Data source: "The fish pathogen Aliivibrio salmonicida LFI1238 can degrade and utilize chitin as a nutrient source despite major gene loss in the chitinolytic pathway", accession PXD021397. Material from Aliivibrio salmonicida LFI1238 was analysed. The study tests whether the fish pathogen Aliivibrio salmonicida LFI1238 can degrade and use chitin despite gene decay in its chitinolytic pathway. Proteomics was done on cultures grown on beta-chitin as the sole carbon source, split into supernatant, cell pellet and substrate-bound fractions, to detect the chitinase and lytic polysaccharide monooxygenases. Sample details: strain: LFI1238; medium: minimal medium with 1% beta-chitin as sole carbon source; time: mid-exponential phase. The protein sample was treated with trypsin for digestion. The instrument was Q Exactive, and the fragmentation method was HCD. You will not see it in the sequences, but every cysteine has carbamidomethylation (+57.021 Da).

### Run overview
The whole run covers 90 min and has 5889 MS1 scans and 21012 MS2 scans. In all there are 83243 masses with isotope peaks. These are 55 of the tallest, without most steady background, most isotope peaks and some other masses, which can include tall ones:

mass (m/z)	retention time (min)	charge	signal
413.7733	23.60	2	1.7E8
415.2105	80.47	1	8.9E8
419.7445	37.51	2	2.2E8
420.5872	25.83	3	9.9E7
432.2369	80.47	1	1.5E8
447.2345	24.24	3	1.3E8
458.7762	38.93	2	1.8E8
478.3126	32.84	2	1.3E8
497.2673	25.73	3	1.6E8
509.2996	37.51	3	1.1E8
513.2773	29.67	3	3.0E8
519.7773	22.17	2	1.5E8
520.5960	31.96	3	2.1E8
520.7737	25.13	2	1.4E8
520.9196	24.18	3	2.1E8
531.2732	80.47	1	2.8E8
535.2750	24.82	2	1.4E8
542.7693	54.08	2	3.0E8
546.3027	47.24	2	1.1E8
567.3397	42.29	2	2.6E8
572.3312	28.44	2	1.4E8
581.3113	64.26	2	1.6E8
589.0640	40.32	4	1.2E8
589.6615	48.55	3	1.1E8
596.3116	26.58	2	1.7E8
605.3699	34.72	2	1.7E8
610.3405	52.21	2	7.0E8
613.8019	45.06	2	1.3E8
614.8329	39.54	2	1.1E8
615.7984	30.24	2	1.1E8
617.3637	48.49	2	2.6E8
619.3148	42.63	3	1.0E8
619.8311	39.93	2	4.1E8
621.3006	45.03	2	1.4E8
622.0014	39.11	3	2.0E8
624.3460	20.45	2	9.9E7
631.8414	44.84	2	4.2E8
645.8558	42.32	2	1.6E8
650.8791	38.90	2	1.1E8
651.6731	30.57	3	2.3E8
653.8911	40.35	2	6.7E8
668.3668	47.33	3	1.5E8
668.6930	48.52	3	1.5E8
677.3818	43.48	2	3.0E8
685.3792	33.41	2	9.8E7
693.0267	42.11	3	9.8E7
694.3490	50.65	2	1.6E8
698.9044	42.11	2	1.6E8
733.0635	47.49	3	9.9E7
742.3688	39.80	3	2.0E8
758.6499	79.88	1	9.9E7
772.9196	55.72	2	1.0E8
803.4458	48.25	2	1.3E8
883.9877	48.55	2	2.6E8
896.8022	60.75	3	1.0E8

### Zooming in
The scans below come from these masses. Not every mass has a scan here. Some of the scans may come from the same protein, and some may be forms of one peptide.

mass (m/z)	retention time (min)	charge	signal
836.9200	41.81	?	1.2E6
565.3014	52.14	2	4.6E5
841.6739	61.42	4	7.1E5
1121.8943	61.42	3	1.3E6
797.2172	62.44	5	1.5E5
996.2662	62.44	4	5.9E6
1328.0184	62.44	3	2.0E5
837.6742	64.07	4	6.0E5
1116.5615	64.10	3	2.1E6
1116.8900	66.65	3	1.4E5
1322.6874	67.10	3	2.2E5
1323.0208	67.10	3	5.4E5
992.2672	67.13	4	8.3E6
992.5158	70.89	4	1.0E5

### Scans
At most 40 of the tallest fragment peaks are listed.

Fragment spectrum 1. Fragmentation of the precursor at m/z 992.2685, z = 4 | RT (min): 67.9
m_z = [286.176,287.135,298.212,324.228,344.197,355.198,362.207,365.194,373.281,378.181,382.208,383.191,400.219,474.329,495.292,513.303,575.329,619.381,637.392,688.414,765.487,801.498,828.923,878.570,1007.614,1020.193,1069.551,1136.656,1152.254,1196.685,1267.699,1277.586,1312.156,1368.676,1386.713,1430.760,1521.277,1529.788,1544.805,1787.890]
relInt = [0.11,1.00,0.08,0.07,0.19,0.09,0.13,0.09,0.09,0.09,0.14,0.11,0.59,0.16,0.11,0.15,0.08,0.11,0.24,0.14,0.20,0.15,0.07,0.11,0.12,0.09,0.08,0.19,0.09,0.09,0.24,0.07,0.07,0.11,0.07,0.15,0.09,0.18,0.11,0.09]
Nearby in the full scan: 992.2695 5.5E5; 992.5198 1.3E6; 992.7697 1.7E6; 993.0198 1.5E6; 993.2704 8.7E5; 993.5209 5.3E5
Peak labels: y3 = 373.281, y4 = 474.329, y5 = 637.392, y6 = 765.487, y7 = 878.570, y8 = 1007.614, y9 = 1136.656, y10 = 1267.699, y11 = 1430.760, y12 = 1544.805, y14 = 1787.890, y25^2 = 1529.788, y25^3 = 1020.193, b3 = 287.135, b4 = 400.219, b5 = 513.303, y5-H2O = 619.381, y25-NH3^2 = 1521.277, b4-H2O = 382.208, b4-NH3 = 383.191, b5-H2O = 495.292, int(TAL) = 286.176, int(ALL) = 298.212, int(PLI) = 324.228, int(LFT-H2O) = 344.197, int(LFT) = 362.207, int(INH) = 365.194, int(PLINH) = 575.329, int(PLINHL) = 688.414
Putative peptide: NTALLFTFPLINHLINNNQDQNYMEEIKYTLLK
Reliability: 0.90
Other possibilities: none close
From: Exported protein, putative phage protein (VSAL_I1922, B6EGM7)

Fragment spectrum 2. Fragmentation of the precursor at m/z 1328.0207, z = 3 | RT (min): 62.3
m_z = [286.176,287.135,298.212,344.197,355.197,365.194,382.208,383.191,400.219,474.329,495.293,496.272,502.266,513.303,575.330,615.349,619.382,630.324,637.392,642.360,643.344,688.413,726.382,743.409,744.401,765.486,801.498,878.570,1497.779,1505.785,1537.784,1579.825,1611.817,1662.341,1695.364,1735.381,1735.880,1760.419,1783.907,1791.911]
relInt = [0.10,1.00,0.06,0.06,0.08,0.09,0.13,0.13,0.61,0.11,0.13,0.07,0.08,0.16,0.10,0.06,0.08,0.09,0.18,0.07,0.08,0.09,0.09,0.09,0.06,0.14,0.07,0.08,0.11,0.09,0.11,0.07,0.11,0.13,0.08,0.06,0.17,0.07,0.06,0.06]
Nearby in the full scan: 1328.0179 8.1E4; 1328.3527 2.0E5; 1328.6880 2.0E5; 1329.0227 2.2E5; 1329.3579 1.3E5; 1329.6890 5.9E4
Relative to scan 1, this peptide measures about 16.00 Da heavier. The peaks in common include scan 1's b3, b4, b5, y4, y5, y6 and y7. Shifted by that mass, divided by the ion's charge: scan 1's y25^2 to 1537.784.
Peak labels: y4 = 474.329, y5 = 637.392, y6 = 765.486, y7 = 878.570, y25^2 = 1537.784, y28^2 = 1735.381, y29^2 = 1791.911, b3 = 287.135, b4 = 400.219, b5 = 513.303, y5-H2O = 619.382, y25-CH4SO^2 = 1505.785, b4-H2O = 382.208, b4-NH3 = 383.191, b5-H2O = 495.293, b5-NH3 = 496.272, b6-NH3 = 643.344, b7-H2O = 743.409, int(TAL) = 286.176, int(ALL) = 298.212, int(INH) = 365.194, int(PLINH) = 575.330, int(PLINHL) = 688.413, y28^2 M+1 = 1735.880
Putative peptide: NTALLFTFPLINHLINNNQDQNYM[+15.9949]EEIKYTLLK
Reliability: 0.90
Other possibilities: none close
From: Exported protein, putative phage protein (VSAL_I1922, B6EGM7)

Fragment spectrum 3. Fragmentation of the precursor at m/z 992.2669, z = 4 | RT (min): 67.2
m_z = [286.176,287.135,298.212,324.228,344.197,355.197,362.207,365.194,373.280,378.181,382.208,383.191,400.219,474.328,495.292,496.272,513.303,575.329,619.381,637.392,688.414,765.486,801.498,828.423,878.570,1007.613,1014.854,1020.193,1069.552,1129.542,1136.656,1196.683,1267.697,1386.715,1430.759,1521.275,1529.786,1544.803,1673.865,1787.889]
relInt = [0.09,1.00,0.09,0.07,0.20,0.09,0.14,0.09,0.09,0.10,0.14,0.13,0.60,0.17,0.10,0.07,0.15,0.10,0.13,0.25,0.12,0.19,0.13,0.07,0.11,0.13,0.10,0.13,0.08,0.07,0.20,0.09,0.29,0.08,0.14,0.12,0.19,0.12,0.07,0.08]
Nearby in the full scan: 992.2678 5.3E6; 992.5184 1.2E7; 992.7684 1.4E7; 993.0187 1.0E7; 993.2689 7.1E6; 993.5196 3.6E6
Same precursor as scan 1. The peaks in common include scan 1's y8, y9, y10, y11, y12, y14, y25^2 and y25^3.
Peak labels: y3 = 373.280, y4 = 474.328, y5 = 637.392, y6 = 765.486, y7 = 878.570, y8 = 1007.613, y9 = 1136.656, y10 = 1267.697, y11 = 1430.759, y12 = 1544.803, y14 = 1787.889, y18^2 = 1129.542, y25^2 = 1529.786, y25^3 = 1020.193, b3 = 287.135, b4 = 400.219, b5 = 513.303, y5-H2O = 619.381, y13-NH3^2 = 828.423, y25-NH3^2 = 1521.275, b4-H2O = 382.208, b4-NH3 = 383.191, b5-H2O = 495.292, b5-NH3 = 496.272, int(TAL) = 286.176, int(ALL) = 298.212, int(PLI) = 324.228, int(LFT-H2O) = 344.197, int(LFT) = 362.207, int(INH) = 365.194, int(PLINH) = 575.329, int(PLINHL) = 688.414
Putative peptide: NTALLFTFPLINHLINNNQDQNYMEEIKYTLLK
Reliability: 0.99
Other possibilities: none close
From: Exported protein, putative phage protein (VSAL_I1922, B6EGM7)

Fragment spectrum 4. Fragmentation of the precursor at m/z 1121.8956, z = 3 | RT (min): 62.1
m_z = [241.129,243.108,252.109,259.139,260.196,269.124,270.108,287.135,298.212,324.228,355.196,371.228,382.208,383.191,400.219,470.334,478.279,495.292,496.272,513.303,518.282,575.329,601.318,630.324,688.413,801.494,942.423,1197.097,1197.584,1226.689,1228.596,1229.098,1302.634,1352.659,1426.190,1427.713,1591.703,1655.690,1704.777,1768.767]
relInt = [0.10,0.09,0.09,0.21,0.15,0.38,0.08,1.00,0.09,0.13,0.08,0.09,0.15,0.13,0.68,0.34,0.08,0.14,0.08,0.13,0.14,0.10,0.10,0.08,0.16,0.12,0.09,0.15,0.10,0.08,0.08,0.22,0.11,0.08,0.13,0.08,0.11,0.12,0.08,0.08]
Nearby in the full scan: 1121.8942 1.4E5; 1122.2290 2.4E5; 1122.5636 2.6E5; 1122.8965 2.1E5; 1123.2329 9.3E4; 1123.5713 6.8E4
Relative to scan 2, this peptide measures about 618.38 Da lighter. Recurring here: scan 2's b3, b4 and b5. Shifted by that mass, divided by the ion's charge: scan 2's y7 to 260.196 (y2 here), y25^2 to 1228.596 (y20^2 here), y28^2 to 1426.190 (y23^2 here).
Peak labels: y2 = 260.196, y4 = 518.282, y7 = 942.423, y13 = 1655.690, y14 = 1768.767, y20^2 = 1228.596, y22^2 = 1352.659, y23^2 = 1426.190, b3 = 287.135, b4 = 400.219, b5 = 513.303, y3-H2O = 371.228, y5-CH4SO = 601.318, y13-CH4SO = 1591.703, y14-CH4SO = 1704.777, b3-H2O = 269.124, b3-NH3 = 270.108, b4-H2O = 382.208, b4-NH3 = 383.191, b5-H2O = 495.292, b5-NH3 = 496.272, a3 = 259.139, int(NQ) = 243.108, int(NH) = 252.109, int(ALL) = 298.212, int(PLI) = 324.228, int(LINH) = 478.279, int(PLINH) = 575.329, int(PLINHL) = 688.413, y20^2 M+1 = 1229.098
Putative peptide: NTALLFTFPLINHLINNNQDQNYM[+15.9949]EEIK
Reliability: 0.90
Other possibilities: none close
From: Exported protein, putative phage protein (VSAL_I1922, B6EGM7)

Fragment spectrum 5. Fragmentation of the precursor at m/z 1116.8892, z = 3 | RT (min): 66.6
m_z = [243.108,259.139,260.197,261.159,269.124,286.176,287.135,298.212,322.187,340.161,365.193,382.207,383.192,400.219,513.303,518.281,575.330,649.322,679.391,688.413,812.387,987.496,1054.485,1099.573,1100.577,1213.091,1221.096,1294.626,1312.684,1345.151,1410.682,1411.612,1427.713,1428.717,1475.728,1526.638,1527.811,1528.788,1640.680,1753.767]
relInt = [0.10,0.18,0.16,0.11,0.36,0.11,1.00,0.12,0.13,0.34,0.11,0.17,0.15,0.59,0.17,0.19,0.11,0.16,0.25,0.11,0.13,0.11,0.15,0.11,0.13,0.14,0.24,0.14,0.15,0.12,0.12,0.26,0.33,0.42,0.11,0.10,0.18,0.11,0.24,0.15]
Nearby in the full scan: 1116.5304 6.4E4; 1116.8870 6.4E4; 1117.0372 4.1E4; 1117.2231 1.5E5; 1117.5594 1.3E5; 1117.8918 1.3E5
Relative to scan 4, the neutral mass is about 15.02 Da lighter. The peaks in common include scan 4's b3, b4, b5, y2 and y4. Moved by the same mass, divided by the ion's charge: that scan's y13 to 1640.680, y14 to 1753.767, y20^2 to 1221.096, y22^2 to 1345.151.
Peak labels: y2 = 260.197, y4 = 518.281, y5 = 649.322, y6 = 812.387, y8 = 1054.485, y11 = 1411.612, y12 = 1526.638, y13 = 1640.680, y14 = 1753.767, y20^2 = 1221.096, y21^2 = 1294.626, y22^2 = 1345.151, b3 = 287.135, b4 = 400.219, b5 = 513.303, b3-H2O = 269.124, b4-H2O = 382.207, b4-NH3 = 383.192, a3 = 259.139, int(NQ) = 243.108, int(LF) = 261.159, int(TAL) = 286.176, int(ALL) = 298.212, int(INH) = 365.193, int(PLINH) = 575.330, int(PLINHL) = 688.413
Putative peptide: NTALLFTFPLINHLINN[+0.9840]NQDQNYMEEIK
Reliability: 0.85
Other possibilities: NTALLFTFPLINHLINNN[+0.9840]QDQNYMEEIK, 0.05
From: Exported protein, putative phage protein (VSAL_I1922, B6EGM7)

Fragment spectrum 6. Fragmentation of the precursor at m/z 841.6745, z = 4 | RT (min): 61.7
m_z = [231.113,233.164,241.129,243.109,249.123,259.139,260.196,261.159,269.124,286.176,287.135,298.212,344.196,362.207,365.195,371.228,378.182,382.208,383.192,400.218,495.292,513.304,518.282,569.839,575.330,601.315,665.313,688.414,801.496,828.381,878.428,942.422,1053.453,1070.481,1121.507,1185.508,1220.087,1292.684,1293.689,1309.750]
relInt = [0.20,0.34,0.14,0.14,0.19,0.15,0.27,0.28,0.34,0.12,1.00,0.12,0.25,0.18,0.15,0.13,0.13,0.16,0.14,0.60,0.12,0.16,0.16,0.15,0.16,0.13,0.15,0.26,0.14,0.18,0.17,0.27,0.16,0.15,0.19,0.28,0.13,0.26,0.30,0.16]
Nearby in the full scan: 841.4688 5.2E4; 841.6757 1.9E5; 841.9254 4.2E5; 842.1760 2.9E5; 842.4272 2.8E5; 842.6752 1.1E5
The same neutral mass as scan 4, in a different charge state and at about the same time. Recurring here: scan 4's b3, b4, b5, y2, y4 and y7.
Peak labels: y2 = 260.196, y4 = 518.282, y5 = 665.313, y6 = 828.381, y7 = 942.422, y8 = 1070.481, y9 = 1185.508, b3 = 287.135, b4 = 400.218, b5 = 513.304, y3-H2O = 371.228, y5-CH4SO = 601.315, y7-CH4SO = 878.428, y8-NH3 = 1053.453, y9-CH4SO = 1121.507, y20-NH3^2 = 1220.087, b3-H2O = 269.124, b4-H2O = 382.208, b4-NH3 = 383.192, b5-H2O = 495.292, a3 = 259.139, int(FT-H2O) = 231.113, int(LF-CO) = 233.164, int(NQ) = 243.109, int(FT) = 249.123, int(LF) = 261.159, int(TAL) = 286.176, int(ALL) = 298.212, int(LFT-H2O) = 344.196, int(LFT) = 362.207, int(INH) = 365.195, int(PLINH) = 575.330, int(PLINHL) = 688.414
Putative peptide: NTALLFTFPLINHLINNNQDQNYM[+15.9949]EEIK
Reliability: 0.90
Other possibilities: none close
From: Exported protein, putative phage protein (VSAL_I1922, B6EGM7)

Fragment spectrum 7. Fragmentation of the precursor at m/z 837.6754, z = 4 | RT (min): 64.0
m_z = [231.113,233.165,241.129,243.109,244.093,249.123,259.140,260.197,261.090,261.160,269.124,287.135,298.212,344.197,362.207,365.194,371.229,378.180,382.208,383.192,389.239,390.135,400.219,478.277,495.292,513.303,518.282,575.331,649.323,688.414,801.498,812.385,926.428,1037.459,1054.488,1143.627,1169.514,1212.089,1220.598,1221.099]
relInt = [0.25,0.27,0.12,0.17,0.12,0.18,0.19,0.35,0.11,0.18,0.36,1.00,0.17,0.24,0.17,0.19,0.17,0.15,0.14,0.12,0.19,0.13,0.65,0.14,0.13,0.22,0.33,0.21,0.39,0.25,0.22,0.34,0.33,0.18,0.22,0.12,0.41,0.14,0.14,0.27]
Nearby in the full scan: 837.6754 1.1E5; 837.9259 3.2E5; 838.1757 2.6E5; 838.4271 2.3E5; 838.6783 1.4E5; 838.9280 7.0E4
Relative to scan 5, this peptide measures about 0.97 Da lighter. Recurring here: scan 5's b3, b4, b5, y2, y4, y5, y6 and y8. Shifted by that mass, divided by the ion's charge: that scan's y20^2 to 1220.598.
Peak labels: y2 = 260.197, y3 = 389.239, y4 = 518.282, y5 = 649.323, y6 = 812.385, y7 = 926.428, y8 = 1054.488, y9 = 1169.514, y20^2 = 1220.598, b3 = 287.135, b4 = 400.219, b5 = 513.303, y3-H2O = 371.229, y8-NH3 = 1037.459, y20-NH3^2 = 1212.089, b3-H2O = 269.124, b4-H2O = 382.208, b4-NH3 = 383.192, b5-H2O = 495.292, a3 = 259.140, int(FT-H2O) = 231.113, int(LF-CO) = 233.165, int(NQ) = 243.109, int(QD) = 244.093, int(FT) = 249.123, int(ME) = 261.090, int(LF) = 261.160, int(ALL) = 298.212, int(LFT-H2O) = 344.197, int(LFT) = 362.207, int(INH) = 365.194, int(MEE) = 390.135, int(LINH) = 478.277, int(PLINH) = 575.331, int(PLINHL) = 688.414, y20^2 M+1 = 1221.099
Putative peptide: NTALLFTFPLINHLINNNQDQNYMEEIK
Reliability: 0.90
Other possibilities: none close
From: Exported protein, putative phage protein (VSAL_I1922, B6EGM7)

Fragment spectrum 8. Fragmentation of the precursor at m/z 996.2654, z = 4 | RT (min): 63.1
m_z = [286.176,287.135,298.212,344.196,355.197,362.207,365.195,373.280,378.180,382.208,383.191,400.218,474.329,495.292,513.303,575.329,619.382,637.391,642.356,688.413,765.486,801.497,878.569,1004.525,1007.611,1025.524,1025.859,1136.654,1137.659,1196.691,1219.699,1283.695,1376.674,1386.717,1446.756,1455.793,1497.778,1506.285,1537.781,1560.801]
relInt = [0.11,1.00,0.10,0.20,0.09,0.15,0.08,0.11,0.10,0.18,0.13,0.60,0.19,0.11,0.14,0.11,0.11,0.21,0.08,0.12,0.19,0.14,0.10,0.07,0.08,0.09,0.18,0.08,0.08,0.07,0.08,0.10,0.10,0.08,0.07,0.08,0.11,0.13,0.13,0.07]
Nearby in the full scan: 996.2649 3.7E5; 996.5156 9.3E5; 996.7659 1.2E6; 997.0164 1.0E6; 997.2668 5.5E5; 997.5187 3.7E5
The same neutral mass as scan 2, in a different charge state. The peaks in common include that scan's b3, b4, b5, y4, y5, y6, y7 and y25^2.
Peak labels: y3 = 373.280, y4 = 474.329, y5 = 637.391, y6 = 765.486, y7 = 878.569, y8 = 1007.611, y9 = 1136.654, y10 = 1283.695, y11 = 1446.756, y12 = 1560.801, y25^2 = 1537.781, y25^3 = 1025.524, b3 = 287.135, b4 = 400.218, b5 = 513.303, y5-H2O = 619.382, y10-CH4SO = 1219.699, b4-H2O = 382.208, b4-NH3 = 383.191, b5-H2O = 495.292, int(TAL) = 286.176, int(ALL) = 298.212, int(LFT-H2O) = 344.196, int(LFT) = 362.207, int(INH) = 365.195, int(PLINH) = 575.329, int(PLINHL) = 688.413, y25^3 M+1 = 1025.859, y9 M+1 = 1137.659
Putative peptide: NTALLFTFPLINHLINNNQDQNYM[+15.9949]EEIKYTLLK
Reliability: 0.90
Other possibilities: none close
From: Exported protein, putative phage protein (VSAL_I1922, B6EGM7)

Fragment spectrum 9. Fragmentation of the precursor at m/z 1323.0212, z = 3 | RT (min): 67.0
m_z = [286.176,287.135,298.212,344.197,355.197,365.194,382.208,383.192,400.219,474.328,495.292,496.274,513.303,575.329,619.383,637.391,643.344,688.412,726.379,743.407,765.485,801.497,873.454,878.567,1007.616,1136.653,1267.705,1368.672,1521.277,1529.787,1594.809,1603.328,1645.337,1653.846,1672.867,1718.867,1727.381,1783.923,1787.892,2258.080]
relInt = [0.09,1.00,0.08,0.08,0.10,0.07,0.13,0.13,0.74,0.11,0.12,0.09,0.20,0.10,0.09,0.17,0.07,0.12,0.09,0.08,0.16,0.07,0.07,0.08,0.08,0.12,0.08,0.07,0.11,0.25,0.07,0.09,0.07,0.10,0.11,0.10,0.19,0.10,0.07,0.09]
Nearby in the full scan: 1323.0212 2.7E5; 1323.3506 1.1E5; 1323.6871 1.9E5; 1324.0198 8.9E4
Peak labels: y4 = 474.328, y5 = 637.391, y6 = 765.485, y7 = 878.567, y8 = 1007.616, y9 = 1136.653, y10 = 1267.705, y13 = 1672.867, y14 = 1787.892, y18 = 2258.080, y25^2 = 1529.787, y26^2 = 1603.328, y27^2 = 1653.846, y28^2 = 1727.381, y29^2 = 1783.923, b3 = 287.135, b4 = 400.219, b5 = 513.303, y5-H2O = 619.383, y25-NH3^2 = 1521.277, y26-NH3^2 = 1594.809, y27-NH3^2 = 1645.337, y28-NH3^2 = 1718.867, b4-H2O = 382.208, b4-NH3 = 383.192, b5-H2O = 495.292, b5-NH3 = 496.274, b6-NH3 = 643.344, b7-H2O = 743.407, int(TAL) = 286.176, int(ALL) = 298.212, int(INH) = 365.194, int(PLINH) = 575.329, int(PLINHL) = 688.412
Putative peptide: NTALLFTFPLINHLINNNQDQNYMEEIKYTLLK with an M+1 precursor
Reliability: 0.99
Other possibilities: none close
From: Exported protein, putative phage protein (VSAL_I1922, B6EGM7)

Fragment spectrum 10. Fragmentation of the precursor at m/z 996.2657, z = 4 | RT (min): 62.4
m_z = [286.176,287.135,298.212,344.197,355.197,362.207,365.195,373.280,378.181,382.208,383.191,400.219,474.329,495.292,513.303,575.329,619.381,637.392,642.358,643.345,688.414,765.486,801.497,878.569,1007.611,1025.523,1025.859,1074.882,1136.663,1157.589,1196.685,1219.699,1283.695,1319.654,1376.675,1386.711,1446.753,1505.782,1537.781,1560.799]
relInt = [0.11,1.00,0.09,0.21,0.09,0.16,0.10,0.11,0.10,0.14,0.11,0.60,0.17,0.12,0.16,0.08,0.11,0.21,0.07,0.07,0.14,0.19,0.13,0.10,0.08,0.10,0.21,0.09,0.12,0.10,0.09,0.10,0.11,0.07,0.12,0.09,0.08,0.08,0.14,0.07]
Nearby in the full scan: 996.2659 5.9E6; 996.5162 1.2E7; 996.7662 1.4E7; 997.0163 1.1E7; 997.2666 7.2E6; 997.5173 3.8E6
Same precursor as scan 8. Recurring here: scan 8's y7, y8, y9, y10, y11, y12, y25^2 and y25^3.
Peak labels: y3 = 373.280, y4 = 474.329, y5 = 637.392, y6 = 765.486, y7 = 878.569, y8 = 1007.611, y9 = 1136.663, y10 = 1283.695, y11 = 1446.753, y12 = 1560.799, y25^2 = 1537.781, y25^3 = 1025.523, b3 = 287.135, b4 = 400.219, b5 = 513.303, y5-H2O = 619.381, y10-CH4SO = 1219.699, y25-CH4SO^2 = 1505.782, b4-H2O = 382.208, b4-NH3 = 383.191, b5-H2O = 495.292, b6-NH3 = 643.345, int(TAL) = 286.176, int(ALL) = 298.212, int(LFT-H2O) = 344.197, int(LFT) = 362.207, int(INH) = 365.195, int(PLINH) = 575.329, int(PLINHL) = 688.414, y25^3 M+1 = 1025.859
Putative peptide: NTALLFTFPLINHLINNNQDQNYM[+15.9949]EEIKYTLLK
Reliability: 0.90
Other possibilities: none close
From: Exported protein, putative phage protein (VSAL_I1922, B6EGM7)

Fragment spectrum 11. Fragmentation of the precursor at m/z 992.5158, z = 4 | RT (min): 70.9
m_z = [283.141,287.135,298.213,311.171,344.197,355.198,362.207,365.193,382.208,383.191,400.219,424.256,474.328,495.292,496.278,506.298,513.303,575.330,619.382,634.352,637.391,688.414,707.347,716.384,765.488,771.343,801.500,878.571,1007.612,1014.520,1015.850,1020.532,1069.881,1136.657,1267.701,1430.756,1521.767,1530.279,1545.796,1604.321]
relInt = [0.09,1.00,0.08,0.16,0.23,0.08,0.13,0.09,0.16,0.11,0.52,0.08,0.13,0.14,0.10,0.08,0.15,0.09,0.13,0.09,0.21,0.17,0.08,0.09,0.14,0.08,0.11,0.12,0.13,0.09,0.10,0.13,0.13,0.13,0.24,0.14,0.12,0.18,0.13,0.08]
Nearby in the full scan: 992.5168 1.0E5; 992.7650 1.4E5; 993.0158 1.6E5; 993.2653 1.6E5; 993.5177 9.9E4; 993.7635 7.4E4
Peak labels: y4 = 474.328, y5 = 637.391, y6 = 765.488, y7 = 878.571, y8 = 1007.612, y9 = 1136.657, y10 = 1267.701, y10^2 = 634.352, y11 = 1430.756, y12 = 1545.796, y25^2 = 1530.279, b3 = 287.135, b4 = 400.219, b5 = 513.303, y5-H2O = 619.382, y25-NH3^2 = 1521.767, b4-H2O = 382.208, b4-NH3 = 383.191, b5-H2O = 495.292, b5-NH3 = 496.278, int(ALL) = 298.213, int(LFT-H2O) = 344.197, int(LFT) = 362.207, int(INH) = 365.193, int(IKYT) = 506.298, int(PLINH) = 575.330, int(PLINHL) = 688.414
Putative peptide: NTALLFTFPLINHLINNNQDQN[+0.9840]YMEEIKYTLLK
Reliability: 0.45
Other possibilities: NTALLFTFPLIN[+0.9840]HLINNNQDQNYMEEIKYTLLK, 0.10; NTALLFTFPLINHLINNN[+0.9840]QDQNYMEEIKYTLLK, 0.10; NTALLFTFPLINHLINN[+0.9840]NQDQNYMEEIKYTLLK, 0.10
From: Exported protein, putative phage protein (VSAL_I1922, B6EGM7), if the peptide is right

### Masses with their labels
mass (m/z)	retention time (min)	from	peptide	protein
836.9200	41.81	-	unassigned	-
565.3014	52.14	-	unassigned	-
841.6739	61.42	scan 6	NTALLFTFPLINHLINNNQDQNYM[+15.9949]EEIK	Exported protein, putative phage protein (B6EGM7)
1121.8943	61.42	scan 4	NTALLFTFPLINHLINNNQDQNYM[+15.9949]EEIK	Exported protein, putative phage protein (B6EGM7)
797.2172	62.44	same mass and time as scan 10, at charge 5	NTALLFTFPLINHLINNNQDQNYM[+15.9949]EEIKYTLLK	Exported protein, putative phage protein (B6EGM7)
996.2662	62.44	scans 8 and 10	NTALLFTFPLINHLINNNQDQNYM[+15.9949]EEIKYTLLK	Exported protein, putative phage protein (B6EGM7)
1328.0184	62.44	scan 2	NTALLFTFPLINHLINNNQDQNYM[+15.9949]EEIKYTLLK	Exported protein, putative phage protein (B6EGM7)
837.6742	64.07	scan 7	NTALLFTFPLINHLINNNQDQNYMEEIK	Exported protein, putative phage protein (B6EGM7)
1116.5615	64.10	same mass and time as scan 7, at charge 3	NTALLFTFPLINHLINNNQDQNYMEEIK	Exported protein, putative phage protein (B6EGM7)
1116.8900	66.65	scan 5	NTALLFTFPLINHLINN[+0.9840]NQDQNYMEEIK (site uncertain)	Exported protein, putative phage protein (B6EGM7)
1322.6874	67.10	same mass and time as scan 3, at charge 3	NTALLFTFPLINHLINNNQDQNYMEEIKYTLLK	Exported protein, putative phage protein (B6EGM7)
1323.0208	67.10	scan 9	NTALLFTFPLINHLINNNQDQNYMEEIKYTLLK with an M+1 precursor	Exported protein, putative phage protein (B6EGM7)
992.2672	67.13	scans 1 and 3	NTALLFTFPLINHLINNNQDQNYMEEIKYTLLK	Exported protein, putative phage protein (B6EGM7)
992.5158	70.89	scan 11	NTALLFTFPLINHLINNNQDQN[+0.9840]YMEEIKYTLLK (only a guess)	Exported protein, putative phage protein (B6EGM7), if the peptide is right

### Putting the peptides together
- Scans 1, 2, 3, 4, 5, 6, 7, 8, 9 and 10: 2 peptides of Exported protein, putative phage protein (VSAL_I1922, B6EGM7). These scans cover residues 327-359 of its 741 residues. Scan 11 may belong here too.